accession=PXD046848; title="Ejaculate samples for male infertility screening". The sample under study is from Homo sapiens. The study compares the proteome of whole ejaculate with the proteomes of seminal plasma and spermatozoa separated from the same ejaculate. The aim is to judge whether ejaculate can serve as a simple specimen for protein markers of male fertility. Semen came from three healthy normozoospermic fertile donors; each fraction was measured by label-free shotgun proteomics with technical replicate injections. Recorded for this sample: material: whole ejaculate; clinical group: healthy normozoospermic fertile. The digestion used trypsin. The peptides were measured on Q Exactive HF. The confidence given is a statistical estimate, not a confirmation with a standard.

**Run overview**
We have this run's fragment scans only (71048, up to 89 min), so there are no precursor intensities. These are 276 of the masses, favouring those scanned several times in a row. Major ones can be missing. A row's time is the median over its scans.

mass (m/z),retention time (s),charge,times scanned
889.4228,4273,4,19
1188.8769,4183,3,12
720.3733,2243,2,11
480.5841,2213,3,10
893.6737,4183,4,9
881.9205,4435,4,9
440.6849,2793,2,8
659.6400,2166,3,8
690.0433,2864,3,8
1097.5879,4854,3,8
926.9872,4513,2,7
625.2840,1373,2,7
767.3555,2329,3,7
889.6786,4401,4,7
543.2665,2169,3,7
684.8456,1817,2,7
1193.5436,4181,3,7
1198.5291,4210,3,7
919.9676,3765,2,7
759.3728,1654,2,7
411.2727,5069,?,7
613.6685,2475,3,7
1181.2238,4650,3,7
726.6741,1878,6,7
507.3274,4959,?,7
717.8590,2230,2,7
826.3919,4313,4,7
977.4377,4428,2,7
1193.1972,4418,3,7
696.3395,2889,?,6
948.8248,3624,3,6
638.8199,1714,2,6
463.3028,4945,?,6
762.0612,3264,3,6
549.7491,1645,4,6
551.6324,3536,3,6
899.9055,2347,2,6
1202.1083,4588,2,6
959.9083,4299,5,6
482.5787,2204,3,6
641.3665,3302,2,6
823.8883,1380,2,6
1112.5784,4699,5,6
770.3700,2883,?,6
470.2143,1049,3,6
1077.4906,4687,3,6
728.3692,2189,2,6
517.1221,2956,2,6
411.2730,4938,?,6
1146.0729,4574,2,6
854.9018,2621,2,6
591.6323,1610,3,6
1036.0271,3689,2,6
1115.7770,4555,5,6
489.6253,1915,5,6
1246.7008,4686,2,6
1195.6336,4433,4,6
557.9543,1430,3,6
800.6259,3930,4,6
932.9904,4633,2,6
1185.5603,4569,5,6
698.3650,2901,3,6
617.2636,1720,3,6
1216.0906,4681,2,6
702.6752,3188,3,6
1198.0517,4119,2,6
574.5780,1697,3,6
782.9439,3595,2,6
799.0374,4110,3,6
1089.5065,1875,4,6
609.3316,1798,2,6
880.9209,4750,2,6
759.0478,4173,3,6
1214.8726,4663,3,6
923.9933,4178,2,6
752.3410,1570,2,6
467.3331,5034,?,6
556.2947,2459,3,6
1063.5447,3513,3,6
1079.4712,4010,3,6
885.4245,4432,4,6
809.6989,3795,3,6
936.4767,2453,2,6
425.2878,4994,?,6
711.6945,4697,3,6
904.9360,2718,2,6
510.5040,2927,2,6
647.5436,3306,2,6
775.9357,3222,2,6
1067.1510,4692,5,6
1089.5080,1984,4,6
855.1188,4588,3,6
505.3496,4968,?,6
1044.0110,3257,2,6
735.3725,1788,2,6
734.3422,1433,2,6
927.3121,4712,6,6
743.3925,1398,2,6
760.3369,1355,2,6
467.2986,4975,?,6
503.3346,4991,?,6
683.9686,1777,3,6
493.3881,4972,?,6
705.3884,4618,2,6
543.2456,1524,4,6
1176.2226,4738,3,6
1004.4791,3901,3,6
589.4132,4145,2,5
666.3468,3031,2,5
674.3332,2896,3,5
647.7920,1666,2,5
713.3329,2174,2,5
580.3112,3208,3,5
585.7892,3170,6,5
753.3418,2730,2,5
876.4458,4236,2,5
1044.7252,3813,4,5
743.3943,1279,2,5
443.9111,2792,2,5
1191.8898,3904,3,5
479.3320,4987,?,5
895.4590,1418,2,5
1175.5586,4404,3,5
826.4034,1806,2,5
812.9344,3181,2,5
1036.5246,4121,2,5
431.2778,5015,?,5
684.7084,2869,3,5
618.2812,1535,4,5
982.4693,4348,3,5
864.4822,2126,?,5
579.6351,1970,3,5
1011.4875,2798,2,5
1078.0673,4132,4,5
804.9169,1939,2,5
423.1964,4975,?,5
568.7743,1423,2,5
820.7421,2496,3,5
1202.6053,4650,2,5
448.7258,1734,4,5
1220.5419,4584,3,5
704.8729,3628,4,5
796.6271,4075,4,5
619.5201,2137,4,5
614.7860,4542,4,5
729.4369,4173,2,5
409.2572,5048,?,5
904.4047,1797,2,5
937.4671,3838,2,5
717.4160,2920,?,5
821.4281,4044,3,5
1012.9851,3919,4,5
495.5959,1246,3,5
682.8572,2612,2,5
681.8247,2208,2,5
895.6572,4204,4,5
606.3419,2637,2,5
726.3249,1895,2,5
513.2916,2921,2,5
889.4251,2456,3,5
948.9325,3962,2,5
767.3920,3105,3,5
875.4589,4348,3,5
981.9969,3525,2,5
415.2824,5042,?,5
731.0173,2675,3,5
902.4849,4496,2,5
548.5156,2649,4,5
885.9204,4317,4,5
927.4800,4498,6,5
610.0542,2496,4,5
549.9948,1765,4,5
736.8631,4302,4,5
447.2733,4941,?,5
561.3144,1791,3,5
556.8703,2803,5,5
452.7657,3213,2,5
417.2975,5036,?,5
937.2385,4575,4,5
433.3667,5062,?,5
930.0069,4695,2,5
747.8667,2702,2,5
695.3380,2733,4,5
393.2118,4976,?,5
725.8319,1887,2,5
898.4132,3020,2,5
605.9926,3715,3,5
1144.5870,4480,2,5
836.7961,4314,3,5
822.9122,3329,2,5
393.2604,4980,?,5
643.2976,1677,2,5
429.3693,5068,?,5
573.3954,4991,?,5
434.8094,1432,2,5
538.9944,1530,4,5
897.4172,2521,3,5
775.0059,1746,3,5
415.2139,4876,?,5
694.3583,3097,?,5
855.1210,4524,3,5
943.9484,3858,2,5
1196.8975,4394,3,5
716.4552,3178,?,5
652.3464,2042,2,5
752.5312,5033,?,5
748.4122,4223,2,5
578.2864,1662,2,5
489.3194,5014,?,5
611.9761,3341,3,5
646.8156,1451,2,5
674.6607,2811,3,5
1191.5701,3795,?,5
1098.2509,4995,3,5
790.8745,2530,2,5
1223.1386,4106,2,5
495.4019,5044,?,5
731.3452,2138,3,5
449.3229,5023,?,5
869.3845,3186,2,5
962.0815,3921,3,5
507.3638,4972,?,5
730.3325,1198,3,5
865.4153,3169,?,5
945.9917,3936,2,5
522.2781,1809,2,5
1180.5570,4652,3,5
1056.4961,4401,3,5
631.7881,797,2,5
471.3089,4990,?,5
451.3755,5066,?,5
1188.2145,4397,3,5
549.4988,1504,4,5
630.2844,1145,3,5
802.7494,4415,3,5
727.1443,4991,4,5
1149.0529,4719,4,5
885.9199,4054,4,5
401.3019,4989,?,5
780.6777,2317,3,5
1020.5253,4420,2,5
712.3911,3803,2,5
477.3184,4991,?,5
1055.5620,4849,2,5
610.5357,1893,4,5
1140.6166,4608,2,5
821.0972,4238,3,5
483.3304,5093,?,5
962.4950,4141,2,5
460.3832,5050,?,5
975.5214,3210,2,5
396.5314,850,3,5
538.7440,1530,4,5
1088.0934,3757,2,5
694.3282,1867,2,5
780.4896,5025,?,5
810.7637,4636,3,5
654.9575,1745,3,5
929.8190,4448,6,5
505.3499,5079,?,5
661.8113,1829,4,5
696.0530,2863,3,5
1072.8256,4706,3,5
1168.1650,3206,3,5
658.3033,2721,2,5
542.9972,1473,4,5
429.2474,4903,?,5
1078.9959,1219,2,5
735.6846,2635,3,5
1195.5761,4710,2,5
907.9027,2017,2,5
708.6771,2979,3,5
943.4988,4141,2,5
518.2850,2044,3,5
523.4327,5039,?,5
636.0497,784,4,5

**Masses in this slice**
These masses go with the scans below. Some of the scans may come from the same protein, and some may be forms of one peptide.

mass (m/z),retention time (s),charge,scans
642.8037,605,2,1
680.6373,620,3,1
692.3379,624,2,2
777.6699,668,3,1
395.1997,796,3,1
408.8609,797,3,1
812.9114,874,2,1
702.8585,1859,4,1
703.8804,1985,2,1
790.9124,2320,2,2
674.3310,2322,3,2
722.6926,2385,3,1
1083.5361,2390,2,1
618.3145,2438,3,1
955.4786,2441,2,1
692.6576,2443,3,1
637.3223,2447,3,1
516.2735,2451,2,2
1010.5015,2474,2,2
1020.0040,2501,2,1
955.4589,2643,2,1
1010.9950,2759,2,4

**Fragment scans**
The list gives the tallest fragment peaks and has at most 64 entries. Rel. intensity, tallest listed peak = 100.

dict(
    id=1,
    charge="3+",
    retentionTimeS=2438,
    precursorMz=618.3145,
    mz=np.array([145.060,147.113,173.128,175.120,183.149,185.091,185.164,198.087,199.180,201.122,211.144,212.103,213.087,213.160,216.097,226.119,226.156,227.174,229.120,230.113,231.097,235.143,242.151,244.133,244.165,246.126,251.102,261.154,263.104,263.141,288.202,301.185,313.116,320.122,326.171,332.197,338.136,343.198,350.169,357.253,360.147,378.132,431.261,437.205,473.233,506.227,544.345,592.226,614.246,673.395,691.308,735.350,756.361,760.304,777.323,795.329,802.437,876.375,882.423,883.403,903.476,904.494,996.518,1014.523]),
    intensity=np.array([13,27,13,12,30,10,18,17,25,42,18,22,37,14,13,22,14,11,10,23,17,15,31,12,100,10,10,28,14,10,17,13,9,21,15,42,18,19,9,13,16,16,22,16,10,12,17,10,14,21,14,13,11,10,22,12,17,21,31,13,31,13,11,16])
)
What each peak is:
  147.113 y1+
  261.154 y2+
  332.197 y3+
  431.261 y4+
  544.345 y5+
  673.395 y6+
  802.437 y7+
  903.476 y8+
  145.060 b2+
  360.147 b4+
  244.133 y2-NH3+
  1014.523 y9-NH3+
  592.226 b6-H2O+
  691.308 b7-H2O+
  320.122 internal SSY-H2O
  338.136 internal SSY
  343.198 internal LQT
  350.169 internal SYV
  437.205 internal SSYV
Best match: GSQSSYVLQTEELVANK
Certainty: 99%

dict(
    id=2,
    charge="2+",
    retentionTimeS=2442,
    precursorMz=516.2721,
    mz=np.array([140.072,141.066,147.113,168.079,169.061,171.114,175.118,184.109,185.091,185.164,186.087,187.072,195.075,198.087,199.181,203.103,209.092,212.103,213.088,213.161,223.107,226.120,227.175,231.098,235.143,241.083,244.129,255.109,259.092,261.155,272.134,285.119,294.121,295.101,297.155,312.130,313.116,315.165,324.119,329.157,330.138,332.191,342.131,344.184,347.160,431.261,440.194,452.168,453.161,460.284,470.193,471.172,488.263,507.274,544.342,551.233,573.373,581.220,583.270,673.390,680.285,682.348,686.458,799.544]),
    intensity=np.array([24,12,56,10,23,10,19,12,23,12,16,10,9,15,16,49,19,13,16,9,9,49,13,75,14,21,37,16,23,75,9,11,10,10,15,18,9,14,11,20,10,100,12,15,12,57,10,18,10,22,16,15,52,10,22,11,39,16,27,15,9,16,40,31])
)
Compared with scan 1, the neutral mass is about 821.39 Da lighter. The peaks in common include scan 1's y1+, y2+, y3+, y4+, y5+ and y6+.
What each peak is:
  147.113 y1+
  261.155 y2+
  332.191 y3+
  431.261 y4+
  544.342 y5+
  673.390 y6+
  244.129 y2-NH3+
  315.165 y3-NH3+
  212.103 b2-H2O+
  213.088 b2-NH3+
  342.131 b3-NH3+
  470.193 b4-H2O+
  471.172 b4-NH3+
  583.270 b5-H2O+
  682.348 b6-H2O+
  507.274 prec-H2O++
Best match: QTEELVANK
Certainty: 99%

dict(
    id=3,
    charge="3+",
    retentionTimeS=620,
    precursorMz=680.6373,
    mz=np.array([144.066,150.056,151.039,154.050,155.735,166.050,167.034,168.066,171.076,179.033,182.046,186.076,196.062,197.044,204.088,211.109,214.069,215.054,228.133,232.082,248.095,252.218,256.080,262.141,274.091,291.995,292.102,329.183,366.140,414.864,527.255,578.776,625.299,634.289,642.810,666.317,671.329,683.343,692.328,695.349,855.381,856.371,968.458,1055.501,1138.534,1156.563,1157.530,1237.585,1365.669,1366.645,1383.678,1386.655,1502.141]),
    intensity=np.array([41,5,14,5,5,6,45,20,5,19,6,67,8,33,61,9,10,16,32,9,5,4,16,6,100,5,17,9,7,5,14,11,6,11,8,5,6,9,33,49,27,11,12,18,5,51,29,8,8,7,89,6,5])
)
What each peak is:
  262.141 y2+
  527.255 y4+
  695.349 y6+
  855.381 y7+
  968.458 y8+
  1055.501 y9+
  1156.563 y10+
  578.776 y10++
  642.810 y11++
  228.133 b2+
  329.183 b3+
  1237.585 b11+
  1138.534 y10-H2O+
  634.289 y11-NH3++
  211.109 b2-NH3+
  671.329 b6-H2O+
  144.066 HexNAc fragment
  168.066 HexNAc-2H2O
  186.076 HexNAc-H2O
  204.088 HexNAc
  274.091 NeuAc-H2O
  292.102 NeuAc
  366.140 HexHexNAc
  692.328 Y0++
  1383.678 Y0+
Best match: VQTSLC(+57.02)PAHQDK with O-linked sugar of composition HexNAc1Hex1NeuAc1 (+656.228 Da); the site is not settled
Certainty: 90%

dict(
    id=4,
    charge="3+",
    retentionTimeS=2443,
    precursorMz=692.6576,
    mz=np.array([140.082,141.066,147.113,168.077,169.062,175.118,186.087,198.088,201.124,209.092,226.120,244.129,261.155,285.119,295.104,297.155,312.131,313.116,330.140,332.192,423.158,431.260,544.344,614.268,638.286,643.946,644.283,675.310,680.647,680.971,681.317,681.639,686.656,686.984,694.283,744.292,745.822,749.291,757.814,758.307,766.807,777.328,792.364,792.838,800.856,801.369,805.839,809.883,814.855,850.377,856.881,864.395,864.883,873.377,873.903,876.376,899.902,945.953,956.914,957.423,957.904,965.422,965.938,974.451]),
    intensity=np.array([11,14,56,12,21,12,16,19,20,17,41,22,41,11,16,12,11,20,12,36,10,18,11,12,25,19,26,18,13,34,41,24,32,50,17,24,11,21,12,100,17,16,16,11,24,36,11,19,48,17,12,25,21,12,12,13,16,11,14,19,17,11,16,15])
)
Compared with scan 1, the neutral mass is about 223.03 Da heavier. Shared peaks include that scan's y1+, y2+, y3+, y4+ and y5+.
What each peak is:
  147.113 y1+
  261.155 y2+
  332.192 y3+
  431.260 y4+
  544.344 y5+
  809.883 y14++
  974.451 y18++
  186.087 b2+
  330.140 b4+
  244.129 y2-NH3+
  801.369 y14-NH3++
  965.938 y18-NH3++
  168.077 b2-H2O+
  169.062 b2-NH3+
  312.131 b4-H2O+
  313.116 b4-NH3+
  876.376 b9-H2O+
  686.656 prec-H2O+++
  686.984 prec-NH3+++
Best match: QGGSQSSYVLQTEELVANK with a calcium ion in place of two protons (+37.947 Da); the site is not settled
Certainty: 90%

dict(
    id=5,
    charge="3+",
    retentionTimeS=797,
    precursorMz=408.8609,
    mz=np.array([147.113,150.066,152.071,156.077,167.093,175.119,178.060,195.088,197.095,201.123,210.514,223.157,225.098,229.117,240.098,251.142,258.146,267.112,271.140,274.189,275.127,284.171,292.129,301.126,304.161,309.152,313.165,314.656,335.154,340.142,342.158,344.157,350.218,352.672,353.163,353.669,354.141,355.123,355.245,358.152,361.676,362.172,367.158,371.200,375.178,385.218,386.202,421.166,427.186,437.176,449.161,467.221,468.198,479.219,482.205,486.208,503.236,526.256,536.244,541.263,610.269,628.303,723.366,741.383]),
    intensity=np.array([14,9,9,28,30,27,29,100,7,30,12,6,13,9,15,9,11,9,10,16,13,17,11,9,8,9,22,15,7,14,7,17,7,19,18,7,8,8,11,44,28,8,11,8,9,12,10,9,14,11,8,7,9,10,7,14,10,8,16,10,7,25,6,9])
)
What each peak is:
  175.119 y1+
  274.189 y2+
  427.186 y3+
  526.256 y4+
  313.165 y5++
  195.088 b2+
  358.152 b3+
  486.208 b4+
  304.161 y5-H2O++
  361.676 y6-NH3++
  340.142 b3-H2O+
  468.198 b4-H2O+
  167.093 a2+
Best match: GHYQNVVEVR with an aluminium ion in place of three protons (+23.958 Da) (unlocalised)
Certainty: 90%

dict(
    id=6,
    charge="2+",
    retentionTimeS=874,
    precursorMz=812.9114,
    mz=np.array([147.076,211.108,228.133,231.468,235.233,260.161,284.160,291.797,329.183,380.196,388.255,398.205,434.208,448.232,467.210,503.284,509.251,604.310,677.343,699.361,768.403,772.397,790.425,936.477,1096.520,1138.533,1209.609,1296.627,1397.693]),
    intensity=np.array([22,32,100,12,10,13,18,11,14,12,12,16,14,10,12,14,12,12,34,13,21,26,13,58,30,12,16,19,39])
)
What each peak is:
  147.076 y1+
  260.161 y2+
  388.255 y3+
  503.284 y4+
  768.403 y6+
  936.477 y8+
  1096.520 y9+
  1209.609 y10+
  1296.627 y11+
  1397.693 y12+
  228.133 b2+
  329.183 b3+
  211.108 b2-NH3+
  398.205 b4-H2O+
  509.251 internal HQDK
Best match: VQTSLC(+57.02)PAHQDKLQ
Certainty: 99%

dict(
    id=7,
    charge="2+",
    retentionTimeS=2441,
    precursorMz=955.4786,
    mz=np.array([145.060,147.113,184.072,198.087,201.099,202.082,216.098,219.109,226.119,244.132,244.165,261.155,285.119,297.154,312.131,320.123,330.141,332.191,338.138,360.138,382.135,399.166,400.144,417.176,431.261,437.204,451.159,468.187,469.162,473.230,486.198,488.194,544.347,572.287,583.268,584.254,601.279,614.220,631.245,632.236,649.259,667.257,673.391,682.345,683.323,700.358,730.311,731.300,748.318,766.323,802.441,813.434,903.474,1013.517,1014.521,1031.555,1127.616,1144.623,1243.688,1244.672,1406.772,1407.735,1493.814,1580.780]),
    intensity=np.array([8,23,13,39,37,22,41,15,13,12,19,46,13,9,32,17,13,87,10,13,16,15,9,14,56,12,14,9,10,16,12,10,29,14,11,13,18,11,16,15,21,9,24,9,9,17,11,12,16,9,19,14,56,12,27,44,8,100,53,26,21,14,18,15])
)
Against scan 1, the neutral mass is about 57.02 Da heavier. Shared peaks include that scan's y1+, y2+, y3+, y4+, y5+, y6+, y7+ and y8+. Shifted by that mass: that scan's b2+ to 202.082 (b3+ here), b4+ to 417.176 (b5+ here).
What each peak is:
  147.113 y1+
  261.155 y2+
  332.191 y3+
  431.261 y4+
  544.347 y5+
  673.391 y6+
  802.441 y7+
  903.474 y8+
  1031.555 y9+
  1144.623 y10+
  1243.688 y11+
  1406.772 y12+
  1493.814 y13+
  202.082 b3+
  330.141 b4+
  417.176 b5+
  667.257 b7+
  766.323 b8+
  244.132 y2-NH3+
  1013.517 y9-H2O+
  1014.521 y9-NH3+
  1127.616 y10-NH3+
  184.072 b3-H2O+
  312.131 b4-H2O+
  399.166 b5-H2O+
  400.144 b5-NH3+
  486.198 b6-H2O+
  649.259 b7-H2O+
  748.318 b8-H2O+
  145.060 internal GS
  198.087 internal SQ-H2O
  216.098 internal SQ
  320.123 internal SSY-H2O
  338.138 internal SSY
  360.138 internal TEE
  437.204 internal SSYV
Best match: GGSQSSYVLQTEELVANK
Certainty: 99%

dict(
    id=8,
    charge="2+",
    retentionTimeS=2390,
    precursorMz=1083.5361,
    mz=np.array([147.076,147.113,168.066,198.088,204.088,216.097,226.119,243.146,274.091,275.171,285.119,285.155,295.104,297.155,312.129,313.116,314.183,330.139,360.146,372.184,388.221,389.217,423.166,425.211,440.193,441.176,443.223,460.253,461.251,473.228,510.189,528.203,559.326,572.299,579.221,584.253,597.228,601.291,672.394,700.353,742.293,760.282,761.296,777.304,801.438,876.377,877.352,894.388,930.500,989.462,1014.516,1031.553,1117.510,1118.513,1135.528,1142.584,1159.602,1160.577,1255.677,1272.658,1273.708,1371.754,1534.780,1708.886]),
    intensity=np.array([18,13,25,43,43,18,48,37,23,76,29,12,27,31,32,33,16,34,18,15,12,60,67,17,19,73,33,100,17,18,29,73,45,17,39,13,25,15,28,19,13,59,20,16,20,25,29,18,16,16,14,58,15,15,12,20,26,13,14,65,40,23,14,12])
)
What each peak is:
  147.076 y1+
  275.171 y2+
  389.217 y3+
  460.253 y4+
  559.326 y5+
  672.394 y6+
  801.438 y7+
  930.500 y8+
  1031.553 y9+
  1159.602 y10+
  1272.658 y11+
  1371.754 y12+
  1708.886 y15+
  330.139 b4+
  894.388 b9+
  1135.528 b11+
  372.184 y3-NH3+
  443.223 y4-NH3+
  1014.516 y9-NH3+
  1142.584 y10-NH3+
  1255.677 y11-NH3+
  312.129 b4-H2O+
  313.116 b4-NH3+
  440.193 b5-H2O+
  441.176 b5-NH3+
  528.203 b6-NH3+
  777.304 b8-H2O+
  876.377 b9-H2O+
  877.352 b9-NH3+
  989.462 b10-H2O+
  1117.510 b11-H2O+
  1118.513 b11-NH3+
  198.088 internal SQ-H2O
  216.097 internal SQ
  243.146 internal NK
  285.155 internal VAN
  314.183 internal ANK
  473.228 internal TEEL
Best match: QGGSQSSYVLQTEELVANKQ
Certainty: 99%

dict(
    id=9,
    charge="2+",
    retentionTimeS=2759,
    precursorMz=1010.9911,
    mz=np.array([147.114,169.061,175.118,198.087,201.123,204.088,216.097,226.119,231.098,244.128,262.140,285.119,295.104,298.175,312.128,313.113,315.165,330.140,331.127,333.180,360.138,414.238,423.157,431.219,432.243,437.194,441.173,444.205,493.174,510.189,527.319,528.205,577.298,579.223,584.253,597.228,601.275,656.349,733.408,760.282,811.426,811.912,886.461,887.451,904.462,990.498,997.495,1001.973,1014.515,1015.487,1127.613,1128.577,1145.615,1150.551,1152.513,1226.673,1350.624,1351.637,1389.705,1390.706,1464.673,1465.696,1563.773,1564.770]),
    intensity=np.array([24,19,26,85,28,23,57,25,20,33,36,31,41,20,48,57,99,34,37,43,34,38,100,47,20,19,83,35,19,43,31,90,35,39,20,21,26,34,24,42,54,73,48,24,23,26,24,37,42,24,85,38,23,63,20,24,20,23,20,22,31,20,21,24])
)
Against scan 8, the neutral mass is about 145.09 Da lighter. Recurring here: scan 8's b4+. Moved by the same mass: that scan's y3+ to 244.128 (y2+ here), y4+ to 315.165 (y3+ here), y5+ to 414.238 (y4+ here), y7+ to 656.349 (y6+ here), y9+ to 886.461 (y8+ here).
What each peak is:
  147.114 y1+
  244.128 y2+
  315.165 y3+
  414.238 y4+
  527.319 y5+
  656.349 y6+
  886.461 y8+
  1014.515 y9+
  1127.613 y10+
  1226.673 y11+
  1389.705 y12+
  1563.773 y14+
  330.140 b4+
  226.119 y2-H2O+
  997.495 y9-NH3+
  169.061 b2-NH3+
  312.128 b4-H2O+
  313.113 b4-NH3+
  441.173 b5-NH3+
  528.205 b6-NH3+
  1001.973 prec-H2O++
  360.138 internal TEE
  1390.706 y12+ iso1
  1564.770 y14+ iso1
Best match: QGGSQSSYVLQTEELVAN(-17.03)K
Certainty: 75%

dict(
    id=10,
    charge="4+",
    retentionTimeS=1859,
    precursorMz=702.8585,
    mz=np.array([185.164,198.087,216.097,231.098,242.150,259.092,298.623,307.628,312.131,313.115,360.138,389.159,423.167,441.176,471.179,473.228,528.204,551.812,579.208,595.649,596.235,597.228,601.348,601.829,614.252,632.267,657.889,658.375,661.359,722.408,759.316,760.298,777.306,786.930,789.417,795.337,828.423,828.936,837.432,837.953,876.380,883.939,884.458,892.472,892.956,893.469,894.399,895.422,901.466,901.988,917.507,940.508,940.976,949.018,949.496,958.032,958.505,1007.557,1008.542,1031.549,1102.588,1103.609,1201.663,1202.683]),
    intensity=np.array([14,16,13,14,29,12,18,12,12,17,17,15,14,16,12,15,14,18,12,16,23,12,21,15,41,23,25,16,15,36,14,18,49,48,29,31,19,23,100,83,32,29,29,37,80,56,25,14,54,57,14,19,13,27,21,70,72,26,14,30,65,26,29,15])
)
Compared with scan 8, the neutral mass is about 642.35 Da heavier. Recurring here: that scan's b9+. Moved by the same mass: that scan's y1+ to 789.417 (y6+ here), y2+ to 917.507 (y7+ here), y3+ to 1031.549 (y8+ here), y4+ to 1102.588 (y9+ here), y5+ to 1201.663 (y10+ here).
What each peak is:
  661.359 y5+
  789.417 y6+
  917.507 y7+
  1031.549 y8+
  1102.588 y9+
  551.812 y9++
  1201.663 y10+
  601.348 y10++
  657.889 y11++
  722.408 y12++
  786.930 y13++
  837.432 y14++
  901.466 y15++
  958.032 y16++
  1007.557 y17++
  632.267 b7+
  795.337 b8+
  894.399 b9+
  828.423 y14-H2O++
  828.936 y14-NH3++
  892.472 y15-H2O++
  892.956 y15-NH3++
  949.018 y16-H2O++
  949.496 y16-NH3++
  312.131 b4-H2O+
  313.115 b4-NH3+
  441.176 b5-NH3+
  528.204 b6-NH3+
  614.252 b7-H2O+
  777.306 b8-H2O+
  876.380 b9-H2O+
  198.087 internal SQ-H2O
  216.097 internal SQ
  231.098 internal TE
  242.150 internal LQ
  259.092 internal EE
  473.228 internal TEEL
Best match: QGGSQSSYVLQTEELVANKQQRETK
Certainty: 99%

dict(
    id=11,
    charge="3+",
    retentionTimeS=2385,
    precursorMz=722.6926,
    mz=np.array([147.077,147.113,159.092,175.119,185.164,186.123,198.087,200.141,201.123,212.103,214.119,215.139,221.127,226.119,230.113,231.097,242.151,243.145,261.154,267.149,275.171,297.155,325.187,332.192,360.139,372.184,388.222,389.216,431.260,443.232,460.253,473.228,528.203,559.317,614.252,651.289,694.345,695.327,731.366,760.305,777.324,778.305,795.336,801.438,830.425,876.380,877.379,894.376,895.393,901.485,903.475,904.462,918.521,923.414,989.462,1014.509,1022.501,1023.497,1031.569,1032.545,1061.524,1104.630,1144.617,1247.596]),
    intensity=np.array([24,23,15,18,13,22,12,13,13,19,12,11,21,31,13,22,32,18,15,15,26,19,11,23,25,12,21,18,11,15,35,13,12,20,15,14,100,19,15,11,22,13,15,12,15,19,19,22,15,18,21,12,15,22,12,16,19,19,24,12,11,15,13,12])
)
Same neutral mass as scan 8, in a different charge state and at about the same time. Shared peaks include scan 8's y1+, y2+, y3+, y4+, y5+ and y7+.
What each peak is:
  147.077 y1+
  275.171 y2+
  389.216 y3+
  460.253 y4+
  559.317 y5+
  801.438 y7+
  795.336 b8+
  372.184 y3-NH3+
  443.232 y4-NH3+
  1014.509 y9-NH3+
  528.203 b6-NH3+
  614.252 b7-H2O+
  777.324 b8-H2O+
  778.305 b8-NH3+
  876.380 b9-H2O+
  877.379 b9-NH3+
  989.462 b10-H2O+
  360.139 internal TEE
  473.228 internal TEEL
Best match: QGGSQSSYVLQTEELVANKQ
Certainty: 90%

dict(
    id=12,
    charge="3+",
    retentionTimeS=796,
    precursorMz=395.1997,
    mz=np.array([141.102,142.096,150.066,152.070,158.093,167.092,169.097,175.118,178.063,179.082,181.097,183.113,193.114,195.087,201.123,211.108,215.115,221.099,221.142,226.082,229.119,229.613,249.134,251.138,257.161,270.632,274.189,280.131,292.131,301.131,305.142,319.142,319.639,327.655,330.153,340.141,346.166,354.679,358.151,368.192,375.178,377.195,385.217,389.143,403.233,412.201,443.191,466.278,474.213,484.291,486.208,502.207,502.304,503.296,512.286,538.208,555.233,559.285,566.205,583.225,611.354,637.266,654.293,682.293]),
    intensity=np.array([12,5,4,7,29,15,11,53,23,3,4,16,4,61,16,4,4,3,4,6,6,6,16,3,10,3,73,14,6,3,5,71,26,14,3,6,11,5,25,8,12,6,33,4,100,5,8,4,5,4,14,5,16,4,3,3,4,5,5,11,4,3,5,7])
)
Against scan 5, the neutral mass is about 40.98 Da lighter. Shared peaks include that scan's b2+, b3+, b4+, y1+ and y2+.
What each peak is:
  175.118 y1+
  274.189 y2+
  403.233 y3+
  502.304 y4+
  195.087 b2+
  358.151 b3+
  486.208 b4+
  583.225 b5+
  682.293 b6+
  158.093 y1-NH3+
  257.161 y2-NH3+
  385.217 y3-H2O+
  193.114 y3-H2O++
  484.291 y4-H2O+
  340.141 b3-H2O+
  566.205 b5-NH3+
  167.092 a2+
  330.153 a3+
  555.233 a5+
  201.123 internal VE-CO
  211.108 internal VE-H2O
  226.082 internal QN(-17.03)
  229.119 internal VE
  292.131 internal YQ
  301.131 internal HY
  389.143 internal YQN(-17.03)
Best match: GHYQN(-17.03)VVEVR
Certainty: 70%

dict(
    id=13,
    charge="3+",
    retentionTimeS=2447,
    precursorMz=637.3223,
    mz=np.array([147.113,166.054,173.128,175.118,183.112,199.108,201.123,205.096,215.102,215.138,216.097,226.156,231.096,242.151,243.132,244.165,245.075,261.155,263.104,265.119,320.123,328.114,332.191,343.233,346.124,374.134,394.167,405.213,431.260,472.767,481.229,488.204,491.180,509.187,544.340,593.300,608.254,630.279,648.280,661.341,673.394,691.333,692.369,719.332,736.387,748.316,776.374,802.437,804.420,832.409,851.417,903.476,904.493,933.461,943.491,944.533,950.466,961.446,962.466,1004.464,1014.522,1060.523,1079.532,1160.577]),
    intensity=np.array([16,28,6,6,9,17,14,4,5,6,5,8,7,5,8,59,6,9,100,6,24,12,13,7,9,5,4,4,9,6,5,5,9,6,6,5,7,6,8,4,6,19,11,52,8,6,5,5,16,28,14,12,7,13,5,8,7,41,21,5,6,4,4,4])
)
Same neutral mass as scan 7, at another charge and at about the same time. The peaks in common include scan 7's y1+, y2+, y3+, y4+, y5+, y6+, y7+ and y8+.
What each peak is:
  147.113 y1+
  261.155 y2+
  332.191 y3+
  431.260 y4+
  544.340 y5+
  673.394 y6+
  802.437 y7+
  903.476 y8+
  1014.522 y9-NH3+
  748.316 b8-H2O+
Best match: GGSQSSYVLQTEELVANK
Certainty: 90%

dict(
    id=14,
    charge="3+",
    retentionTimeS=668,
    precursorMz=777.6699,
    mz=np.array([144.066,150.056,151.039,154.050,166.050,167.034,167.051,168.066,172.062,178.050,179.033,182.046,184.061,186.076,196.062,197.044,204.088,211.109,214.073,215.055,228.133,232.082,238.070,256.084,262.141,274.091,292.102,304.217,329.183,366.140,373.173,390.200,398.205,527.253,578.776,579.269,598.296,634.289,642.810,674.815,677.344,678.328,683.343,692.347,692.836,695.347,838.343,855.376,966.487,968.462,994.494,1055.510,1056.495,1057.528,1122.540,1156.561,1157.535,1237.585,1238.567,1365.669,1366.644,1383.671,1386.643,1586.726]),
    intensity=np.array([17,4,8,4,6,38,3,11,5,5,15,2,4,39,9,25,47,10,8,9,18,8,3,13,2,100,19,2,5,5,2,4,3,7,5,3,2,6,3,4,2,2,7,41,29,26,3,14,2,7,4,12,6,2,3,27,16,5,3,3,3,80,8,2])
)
What each peak is:
  262.141 y2+
  390.200 y3+
  527.253 y4+
  598.296 y5+
  695.347 y6+
  855.376 y7+
  968.462 y8+
  1055.510 y9+
  1156.561 y10+
  578.776 y10++
  642.810 y11++
  228.133 b2+
  329.183 b3+
  994.494 b9+
  1122.540 b10+
  1237.585 b11+
  373.173 y3-NH3+
  677.344 y6-H2O+
  678.328 y6-NH3+
  838.343 y7-NH3+
  634.289 y11-NH3++
  211.109 b2-NH3+
  398.205 b4-H2O+
  966.487 a9+
  144.066 HexNAc fragment
  168.066 HexNAc-2H2O
  186.076 HexNAc-H2O
  204.088 HexNAc
  274.091 NeuAc-H2O
  292.102 NeuAc
  366.140 HexHexNAc
  692.347 Y0++
  1383.671 Y0+
  1586.726 Y1+
Best match: VQTSLC(+57.02)PAHQDK + O-linked sugar of composition HexNAc1Hex1NeuAc2 (+947.323 Da) (site open)
Certainty: 90%

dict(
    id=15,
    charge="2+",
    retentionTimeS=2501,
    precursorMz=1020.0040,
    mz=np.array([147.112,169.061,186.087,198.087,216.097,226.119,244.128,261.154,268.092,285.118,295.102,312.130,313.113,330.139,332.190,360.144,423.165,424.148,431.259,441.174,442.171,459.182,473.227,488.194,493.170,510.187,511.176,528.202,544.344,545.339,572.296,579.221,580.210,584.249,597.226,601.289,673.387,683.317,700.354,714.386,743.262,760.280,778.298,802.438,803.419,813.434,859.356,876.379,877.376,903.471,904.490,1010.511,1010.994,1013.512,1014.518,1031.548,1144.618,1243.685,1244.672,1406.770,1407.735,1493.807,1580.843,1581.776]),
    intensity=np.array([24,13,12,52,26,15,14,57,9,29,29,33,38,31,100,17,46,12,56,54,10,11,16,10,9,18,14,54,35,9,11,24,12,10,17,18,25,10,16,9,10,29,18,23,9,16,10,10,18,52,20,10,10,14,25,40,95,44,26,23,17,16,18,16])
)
What each peak is:
  147.112 y1+
  261.154 y2+
  332.190 y3+
  431.259 y4+
  544.344 y5+
  673.387 y6+
  802.438 y7+
  903.471 y8+
  1031.548 y9+
  1144.618 y10+
  1243.685 y11+
  1406.770 y12+
  1493.807 y13+
  1580.843 y14+
  186.087 b2+
  330.139 b4+
  244.128 y2-NH3+
  1013.512 y9-H2O+
  1014.518 y9-NH3+
  169.061 b2-NH3+
  312.130 b4-H2O+
  313.113 b4-NH3+
  441.174 b5-NH3+
  528.202 b6-NH3+
  778.298 b8-NH3+
  876.379 b9-H2O+
  877.376 b9-NH3+
  1010.511 prec-H2O++
  1010.994 prec-NH3++
  198.087 internal SQ-H2O
  216.097 internal SQ
  473.227 internal TEEL
Best match: QGGSQSSYVLQTEELVANK with an M+1 precursor
Certainty: 85%

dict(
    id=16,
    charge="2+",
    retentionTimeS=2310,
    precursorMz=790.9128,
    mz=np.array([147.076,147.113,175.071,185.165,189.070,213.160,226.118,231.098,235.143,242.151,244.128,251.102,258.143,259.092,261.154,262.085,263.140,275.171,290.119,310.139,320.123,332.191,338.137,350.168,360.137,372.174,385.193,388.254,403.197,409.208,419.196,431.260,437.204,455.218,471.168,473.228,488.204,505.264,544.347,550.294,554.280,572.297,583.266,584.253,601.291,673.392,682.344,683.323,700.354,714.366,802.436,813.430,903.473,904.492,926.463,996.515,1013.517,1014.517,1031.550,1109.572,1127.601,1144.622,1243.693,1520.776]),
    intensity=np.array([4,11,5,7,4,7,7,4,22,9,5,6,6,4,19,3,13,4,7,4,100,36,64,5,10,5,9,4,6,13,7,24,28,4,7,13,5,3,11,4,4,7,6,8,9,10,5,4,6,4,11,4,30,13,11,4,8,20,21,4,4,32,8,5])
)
Against scan 1, the neutral mass is about 272.11 Da lighter. Shared peaks include scan 1's y1+, y2+, y3+, y4+, y5+, y6+, y7+ and y8+.
What each peak is:
  147.113 y1+
  261.154 y2+
  332.191 y3+
  431.260 y4+
  544.347 y5+
  673.392 y6+
  802.436 y7+
  903.473 y8+
  1031.550 y9+
  1144.622 y10+
  1243.693 y11+
  175.071 b2+
  338.137 b3+
  437.204 b4+
  550.294 b5+
  244.128 y2-NH3+
  1013.517 y9-H2O+
  1014.517 y9-NH3+
  1127.601 y10-NH3+
  320.123 b3-H2O+
  419.196 b4-H2O+
  147.076 a2+
  310.139 a3+
  409.208 a4+
  185.165 internal VL-CO
  213.160 internal VL
  231.098 internal TE
  235.143 internal YV-CO
  242.151 internal LQ
  251.102 internal SY
  259.092 internal EE
  263.140 internal YV
  372.174 internal EEL
  473.228 internal TEEL
Best match: SSYVLQTEELVANK
Certainty: 99%

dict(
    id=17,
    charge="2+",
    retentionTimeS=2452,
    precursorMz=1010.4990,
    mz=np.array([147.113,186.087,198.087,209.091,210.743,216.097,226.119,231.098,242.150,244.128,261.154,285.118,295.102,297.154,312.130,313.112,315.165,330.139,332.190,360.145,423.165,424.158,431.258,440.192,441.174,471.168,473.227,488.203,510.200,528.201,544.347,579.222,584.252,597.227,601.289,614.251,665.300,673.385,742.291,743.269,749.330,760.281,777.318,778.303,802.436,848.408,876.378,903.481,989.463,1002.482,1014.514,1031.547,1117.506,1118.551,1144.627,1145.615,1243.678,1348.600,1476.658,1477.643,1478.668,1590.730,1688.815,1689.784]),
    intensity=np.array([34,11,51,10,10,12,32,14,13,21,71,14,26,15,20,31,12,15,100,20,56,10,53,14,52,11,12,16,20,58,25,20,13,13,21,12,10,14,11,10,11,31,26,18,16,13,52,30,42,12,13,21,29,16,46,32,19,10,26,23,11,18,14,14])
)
Compared with scan 4, the neutral mass is about 55.97 Da lighter. The peaks in common include scan 4's b2+, b4+, y1+, y2+, y3+, y4+ and y5+.
What each peak is:
  147.113 y1+
  261.154 y2+
  332.190 y3+
  431.258 y4+
  544.347 y5+
  673.385 y6+
  802.436 y7+
  903.481 y8+
  1031.547 y9+
  1144.627 y10+
  1243.678 y11+
  186.087 b2+
  330.139 b4+
  614.251 b7+
  777.318 b8+
  876.378 b9+
  989.463 b10+
  1117.506 b11+
  1476.658 b14+
  1688.815 b16+
  244.128 y2-NH3+
  315.165 y3-NH3+
  1014.514 y9-NH3+
  312.130 b4-H2O+
  313.112 b4-NH3+
  440.192 b5-H2O+
  441.174 b5-NH3+
  528.201 b6-NH3+
  597.227 b7-NH3+
  760.281 b8-NH3+
  198.087 internal SQ-H2O
  216.097 internal SQ
  231.098 internal TE
  242.150 internal LQ
  285.118 internal QSS(-18.01)
Best match: QGGSQSS(-18.01)YVLQTEELVANK
Certainty: 55%
Runners-up: QGGSQS(-18.01)SYVLQTEELVANK (confidence 30%)

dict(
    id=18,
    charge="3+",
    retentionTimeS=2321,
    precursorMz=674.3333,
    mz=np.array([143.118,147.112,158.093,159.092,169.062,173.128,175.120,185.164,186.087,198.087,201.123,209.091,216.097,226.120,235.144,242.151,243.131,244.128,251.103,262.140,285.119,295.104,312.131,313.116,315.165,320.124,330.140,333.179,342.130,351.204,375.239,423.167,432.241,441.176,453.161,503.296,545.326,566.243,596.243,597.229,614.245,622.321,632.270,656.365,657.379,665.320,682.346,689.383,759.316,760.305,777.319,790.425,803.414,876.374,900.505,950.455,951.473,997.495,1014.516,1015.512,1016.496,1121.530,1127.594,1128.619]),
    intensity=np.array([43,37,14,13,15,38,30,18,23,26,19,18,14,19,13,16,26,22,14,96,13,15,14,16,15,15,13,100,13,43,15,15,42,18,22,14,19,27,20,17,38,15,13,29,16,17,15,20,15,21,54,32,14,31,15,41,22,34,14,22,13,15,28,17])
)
Relative to scan 4, this peptide measures about 54.97 Da lighter. The peaks in common include that scan's b2+, b4+ and y1+.
What each peak is:
  147.112 y1+
  244.128 y2+
  315.165 y3+
  656.365 y6+
  1014.516 y9+
  1127.594 y10+
  186.087 b2+
  330.140 b4+
  632.270 b7+
  226.120 y2-H2O+
  997.495 y9-NH3+
  169.062 b2-NH3+
  312.131 b4-H2O+
  313.116 b4-NH3+
  441.176 b5-NH3+
  614.245 b7-H2O+
  777.319 b8-H2O+
  876.374 b9-H2O+
  158.093 a2+
Best match: QGGSQSSYVLQTEELVAN(-17.03)K
Certainty: 75%

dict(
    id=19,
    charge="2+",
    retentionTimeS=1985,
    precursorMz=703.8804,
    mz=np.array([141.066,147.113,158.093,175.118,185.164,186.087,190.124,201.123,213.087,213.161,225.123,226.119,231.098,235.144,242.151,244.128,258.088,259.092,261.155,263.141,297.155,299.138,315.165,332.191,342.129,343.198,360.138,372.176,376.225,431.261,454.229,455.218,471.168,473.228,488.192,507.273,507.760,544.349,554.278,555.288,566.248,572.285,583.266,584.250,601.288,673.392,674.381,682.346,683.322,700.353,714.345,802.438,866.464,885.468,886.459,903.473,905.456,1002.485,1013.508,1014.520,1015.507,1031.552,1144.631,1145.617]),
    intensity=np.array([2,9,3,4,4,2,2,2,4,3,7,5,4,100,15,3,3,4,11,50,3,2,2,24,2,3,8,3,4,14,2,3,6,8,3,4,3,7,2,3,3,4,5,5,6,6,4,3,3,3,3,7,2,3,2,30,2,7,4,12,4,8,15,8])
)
Relative to scan 16, this peptide measures about 174.06 Da lighter. The peaks in common include scan 16's y3+, y4+, y5+, y6+, y7+, y8+, y9+ and y10+. Shifted by that mass: that scan's b4+ to 263.141 (b2+ here), b5+ to 376.225 (b3+ here).
What each peak is:
  147.113 y1+
  261.155 y2+
  332.191 y3+
  431.261 y4+
  544.349 y5+
  673.392 y6+
  802.438 y7+
  903.473 y8+
  1031.552 y9+
  1144.631 y10+
  263.141 b2+
  376.225 b3+
  244.128 y2-NH3+
  315.165 y3-NH3+
  885.468 y8-H2O+
  886.459 y8-NH3+
  1013.508 y9-H2O+
  1014.520 y9-NH3+
  507.273 y9-H2O++
  507.760 y9-NH3++
  235.144 a2+
  158.093 internal AN-CO
  185.164 internal VL-CO
  186.087 internal AN
  213.087 internal TE-H2O
  213.161 internal VL
  231.098 internal TE
  242.151 internal LQ
  259.092 internal EE
  343.198 internal LQT
  372.176 internal EEL
  473.228 internal TEEL
Best match: YVLQTEELVANK
Certainty: 99%

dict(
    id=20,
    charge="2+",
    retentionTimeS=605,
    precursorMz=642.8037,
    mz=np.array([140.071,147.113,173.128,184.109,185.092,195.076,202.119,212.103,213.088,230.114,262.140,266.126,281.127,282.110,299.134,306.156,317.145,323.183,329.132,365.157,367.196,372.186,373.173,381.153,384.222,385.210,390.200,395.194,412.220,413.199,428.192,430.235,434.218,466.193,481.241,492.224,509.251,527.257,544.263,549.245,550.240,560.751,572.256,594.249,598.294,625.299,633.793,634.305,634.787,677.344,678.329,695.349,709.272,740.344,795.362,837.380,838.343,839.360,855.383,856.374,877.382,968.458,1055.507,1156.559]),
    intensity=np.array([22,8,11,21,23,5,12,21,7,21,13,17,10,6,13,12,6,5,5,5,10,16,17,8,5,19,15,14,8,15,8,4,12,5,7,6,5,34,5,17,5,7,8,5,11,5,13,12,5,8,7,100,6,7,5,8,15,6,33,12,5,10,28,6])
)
What each peak is:
  147.113 y1+
  262.140 y2+
  390.200 y3+
  527.257 y4+
  598.294 y5+
  695.349 y6+
  855.383 y7+
  428.192 y7++
  968.458 y8+
  1055.507 y9+
  1156.559 y10+
  230.114 b2+
  317.145 b3+
  430.235 b4+
  372.186 y3-H2O+
  373.173 y3-NH3+
  509.251 y4-H2O+
  677.344 y6-H2O+
  678.329 y6-NH3+
  837.380 y7-H2O+
  838.343 y7-NH3+
  212.103 b2-H2O+
  213.088 b2-NH3+
  299.134 b3-H2O+
  412.220 b4-H2O+
  413.199 b4-NH3+
  572.256 b5-H2O+
  740.344 b7-H2O+
  560.751 b10-H2O++
  202.119 a2+
  633.793 prec-H2O++
  266.126 internal HQ
  306.156 internal PAH
  381.153 internal HQD
  434.218 internal PAHQ
  549.245 internal PAHQD
Best match: QTSLC(+57.02)PAHQDK
Certainty: 99%

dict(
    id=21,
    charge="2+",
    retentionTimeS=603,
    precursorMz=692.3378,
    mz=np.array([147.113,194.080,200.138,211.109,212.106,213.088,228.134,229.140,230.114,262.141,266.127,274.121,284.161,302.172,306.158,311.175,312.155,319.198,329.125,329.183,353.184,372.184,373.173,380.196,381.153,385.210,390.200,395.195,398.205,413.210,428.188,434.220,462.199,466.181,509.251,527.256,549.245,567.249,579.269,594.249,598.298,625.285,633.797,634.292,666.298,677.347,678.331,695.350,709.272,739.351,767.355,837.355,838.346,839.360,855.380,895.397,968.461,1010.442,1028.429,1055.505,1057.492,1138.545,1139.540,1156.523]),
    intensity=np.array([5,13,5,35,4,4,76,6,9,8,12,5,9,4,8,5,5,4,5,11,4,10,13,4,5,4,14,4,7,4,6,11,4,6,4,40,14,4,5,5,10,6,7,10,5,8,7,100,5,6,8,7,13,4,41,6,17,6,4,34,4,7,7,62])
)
Relative to scan 20, the neutral mass is about 99.07 Da heavier. Recurring here: that scan's y3+, y4+, y5+, y6+, y7+, y7++, y8+ and y9+. Shifted by that mass: scan 20's b2+ to 329.183 (b3+ here).
What each peak is:
  147.113 y1+
  262.141 y2+
  390.200 y3+
  527.256 y4+
  598.298 y5+
  695.350 y6+
  855.380 y7+
  428.188 y7++
  968.461 y8+
  1055.505 y9+
  1156.523 y10+
  228.134 b2+
  329.183 b3+
  372.184 y3-H2O+
  373.173 y3-NH3+
  509.251 y4-H2O+
  677.347 y6-H2O+
  678.331 y6-NH3+
  837.355 y7-H2O+
  838.346 y7-NH3+
  1138.545 y10-H2O+
  633.797 y11-H2O++
  634.292 y11-NH3++
  211.109 b2-NH3+
  311.175 b3-H2O+
  312.155 b3-NH3+
  398.205 b4-H2O+
  200.138 a2+
  230.114 internal QT
  266.127 internal HQ
  274.121 internal LC(+57.02)
  284.161 internal TSL-H2O
  302.172 internal TSL
  306.158 internal PAH
  381.153 internal HQD
  549.245 internal PAHQD
  1139.540 y10-H2O+ iso1
Best match: VQTSLC(+57.02)PAHQDK
Certainty: 99%

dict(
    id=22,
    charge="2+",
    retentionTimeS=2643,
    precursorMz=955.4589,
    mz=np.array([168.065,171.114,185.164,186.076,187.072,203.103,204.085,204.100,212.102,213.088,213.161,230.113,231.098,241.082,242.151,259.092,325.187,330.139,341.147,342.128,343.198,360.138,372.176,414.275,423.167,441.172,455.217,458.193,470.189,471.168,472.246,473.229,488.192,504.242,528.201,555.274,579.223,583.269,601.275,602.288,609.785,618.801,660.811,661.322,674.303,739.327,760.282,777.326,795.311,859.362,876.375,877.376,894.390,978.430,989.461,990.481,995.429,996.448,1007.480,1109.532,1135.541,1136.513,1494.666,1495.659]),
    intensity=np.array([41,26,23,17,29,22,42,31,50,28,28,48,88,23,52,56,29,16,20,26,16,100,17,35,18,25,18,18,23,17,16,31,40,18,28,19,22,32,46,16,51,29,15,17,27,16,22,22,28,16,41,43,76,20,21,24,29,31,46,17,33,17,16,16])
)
Compared with scan 8, this peptide measures about 256.15 Da lighter. The peaks in common include that scan's b4+, b9+ and b11+. Shifted by that mass: scan 8's y4+ to 204.100 (y2+ here).
What each peak is:
  204.100 y2+
  330.139 b4+
  458.193 b5+
  795.311 b8+
  894.390 b9+
  1007.480 b10+
  1135.541 b11+
  1494.666 b14+
  187.072 y2-NH3+
  441.172 b5-NH3+
  528.201 b6-NH3+
  777.326 b8-H2O+
  876.375 b9-H2O+
  877.376 b9-NH3+
  989.461 b10-H2O+
  325.187 internal LQT-H2O
  342.128 internal TEE-H2O
  343.198 internal LQT
  360.138 internal TEE
  372.176 internal EEL
  1495.659 b14+ iso1
Best match: QGGSQSSYVLQTEELVAN
Certainty: 90%

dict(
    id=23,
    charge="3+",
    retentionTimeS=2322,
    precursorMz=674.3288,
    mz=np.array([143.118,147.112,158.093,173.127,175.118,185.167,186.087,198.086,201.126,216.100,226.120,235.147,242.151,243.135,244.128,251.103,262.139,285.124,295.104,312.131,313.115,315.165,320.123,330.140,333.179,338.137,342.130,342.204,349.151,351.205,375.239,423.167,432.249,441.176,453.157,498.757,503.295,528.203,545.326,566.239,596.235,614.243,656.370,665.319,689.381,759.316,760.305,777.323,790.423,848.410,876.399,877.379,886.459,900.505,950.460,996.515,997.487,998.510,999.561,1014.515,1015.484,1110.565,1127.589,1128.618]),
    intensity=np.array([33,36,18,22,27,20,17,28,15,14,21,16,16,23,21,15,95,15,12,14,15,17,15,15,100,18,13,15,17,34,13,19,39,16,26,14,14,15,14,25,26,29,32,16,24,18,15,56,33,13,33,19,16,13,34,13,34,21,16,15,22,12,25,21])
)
Against scan 4, this peptide measures about 54.99 Da lighter. Shared peaks include that scan's b2+, b4+ and y1+.
What each peak is:
  147.112 y1+
  244.128 y2+
  315.165 y3+
  1014.515 y9+
  1127.589 y10+
  186.087 b2+
  330.140 b4+
  226.120 y2-H2O+
  997.487 y9-NH3+
  1110.565 y10-NH3+
  312.131 b4-H2O+
  313.115 b4-NH3+
  441.176 b5-NH3+
  528.203 b6-NH3+
  158.093 a2+
Best match: QGGSQSSYVLQTEELVAN(-17.03)K
Certainty: 75%

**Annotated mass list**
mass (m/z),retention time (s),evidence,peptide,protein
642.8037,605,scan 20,QTSLC(+57.02)PAHQDK,SEMG1
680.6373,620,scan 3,"VQTSLC(+57.02)PAHQDK, carrying O-linked sugar of composition HexNAc1Hex1NeuAc1 (+656.228 Da) at an undetermined site",SEMG1
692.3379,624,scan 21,VQTSLC(+57.02)PAHQDK,SEMG1
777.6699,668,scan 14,"VQTSLC(+57.02)PAHQDK and O-linked sugar of composition HexNAc1Hex1NeuAc2 (+947.323 Da), position not fixed by the fragments",SEMG1
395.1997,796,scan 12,GHYQN(-17.03)VVEVR (uncertain),"SEMG1, if the peptide is right"
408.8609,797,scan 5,GHYQNVVEVR with an aluminium ion in place of three protons (+23.958 Da) (unlocalised),SEMG1
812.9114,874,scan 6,VQTSLC(+57.02)PAHQDKLQ,SEMG1
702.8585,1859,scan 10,QGGSQSSYVLQTEELVANKQQRETK,SEMG1
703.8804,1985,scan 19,YVLQTEELVANK,SEMG1
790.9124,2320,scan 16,SSYVLQTEELVANK,SEMG1
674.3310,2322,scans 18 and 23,QGGSQSSYVLQTEELVAN(-17.03)K (uncertain),"SEMG1, if the peptide is right"
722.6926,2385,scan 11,QGGSQSSYVLQTEELVANKQ,SEMG1
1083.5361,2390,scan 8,QGGSQSSYVLQTEELVANKQ,SEMG1
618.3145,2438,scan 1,GSQSSYVLQTEELVANK,SEMG1
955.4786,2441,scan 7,GGSQSSYVLQTEELVANK,SEMG1
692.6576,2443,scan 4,"QGGSQSSYVLQTEELVANK, carrying a calcium ion in place of two protons (+37.947 Da) at an undetermined site",SEMG1
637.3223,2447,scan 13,GGSQSSYVLQTEELVANK,SEMG1
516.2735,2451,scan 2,QTEELVANK,SEMG1
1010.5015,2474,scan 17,QGGSQSS(-18.01)YVLQTEELVANK (site uncertain),SEMG1
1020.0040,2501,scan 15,QGGSQSSYVLQTEELVANK with an M+1 precursor,SEMG1
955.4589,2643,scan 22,QGGSQSSYVLQTEELVAN,SEMG1
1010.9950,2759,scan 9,QGGSQSSYVLQTEELVAN(-17.03)K (uncertain),"SEMG1, if the peptide is right"

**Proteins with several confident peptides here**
- Scans 1, 2, 3, 4, 5, 6, 7, 8, 10, 11, 13, 14, 15, 16, 17, 19, 20, 21 and 22: 13 peptides of Semenogelin-1 (SEMG1, P04279). These scans cover residues 187-211, 218-227 and 234-247 of its 462 residues. Scans 9, 12, 18 and 23 may belong here too.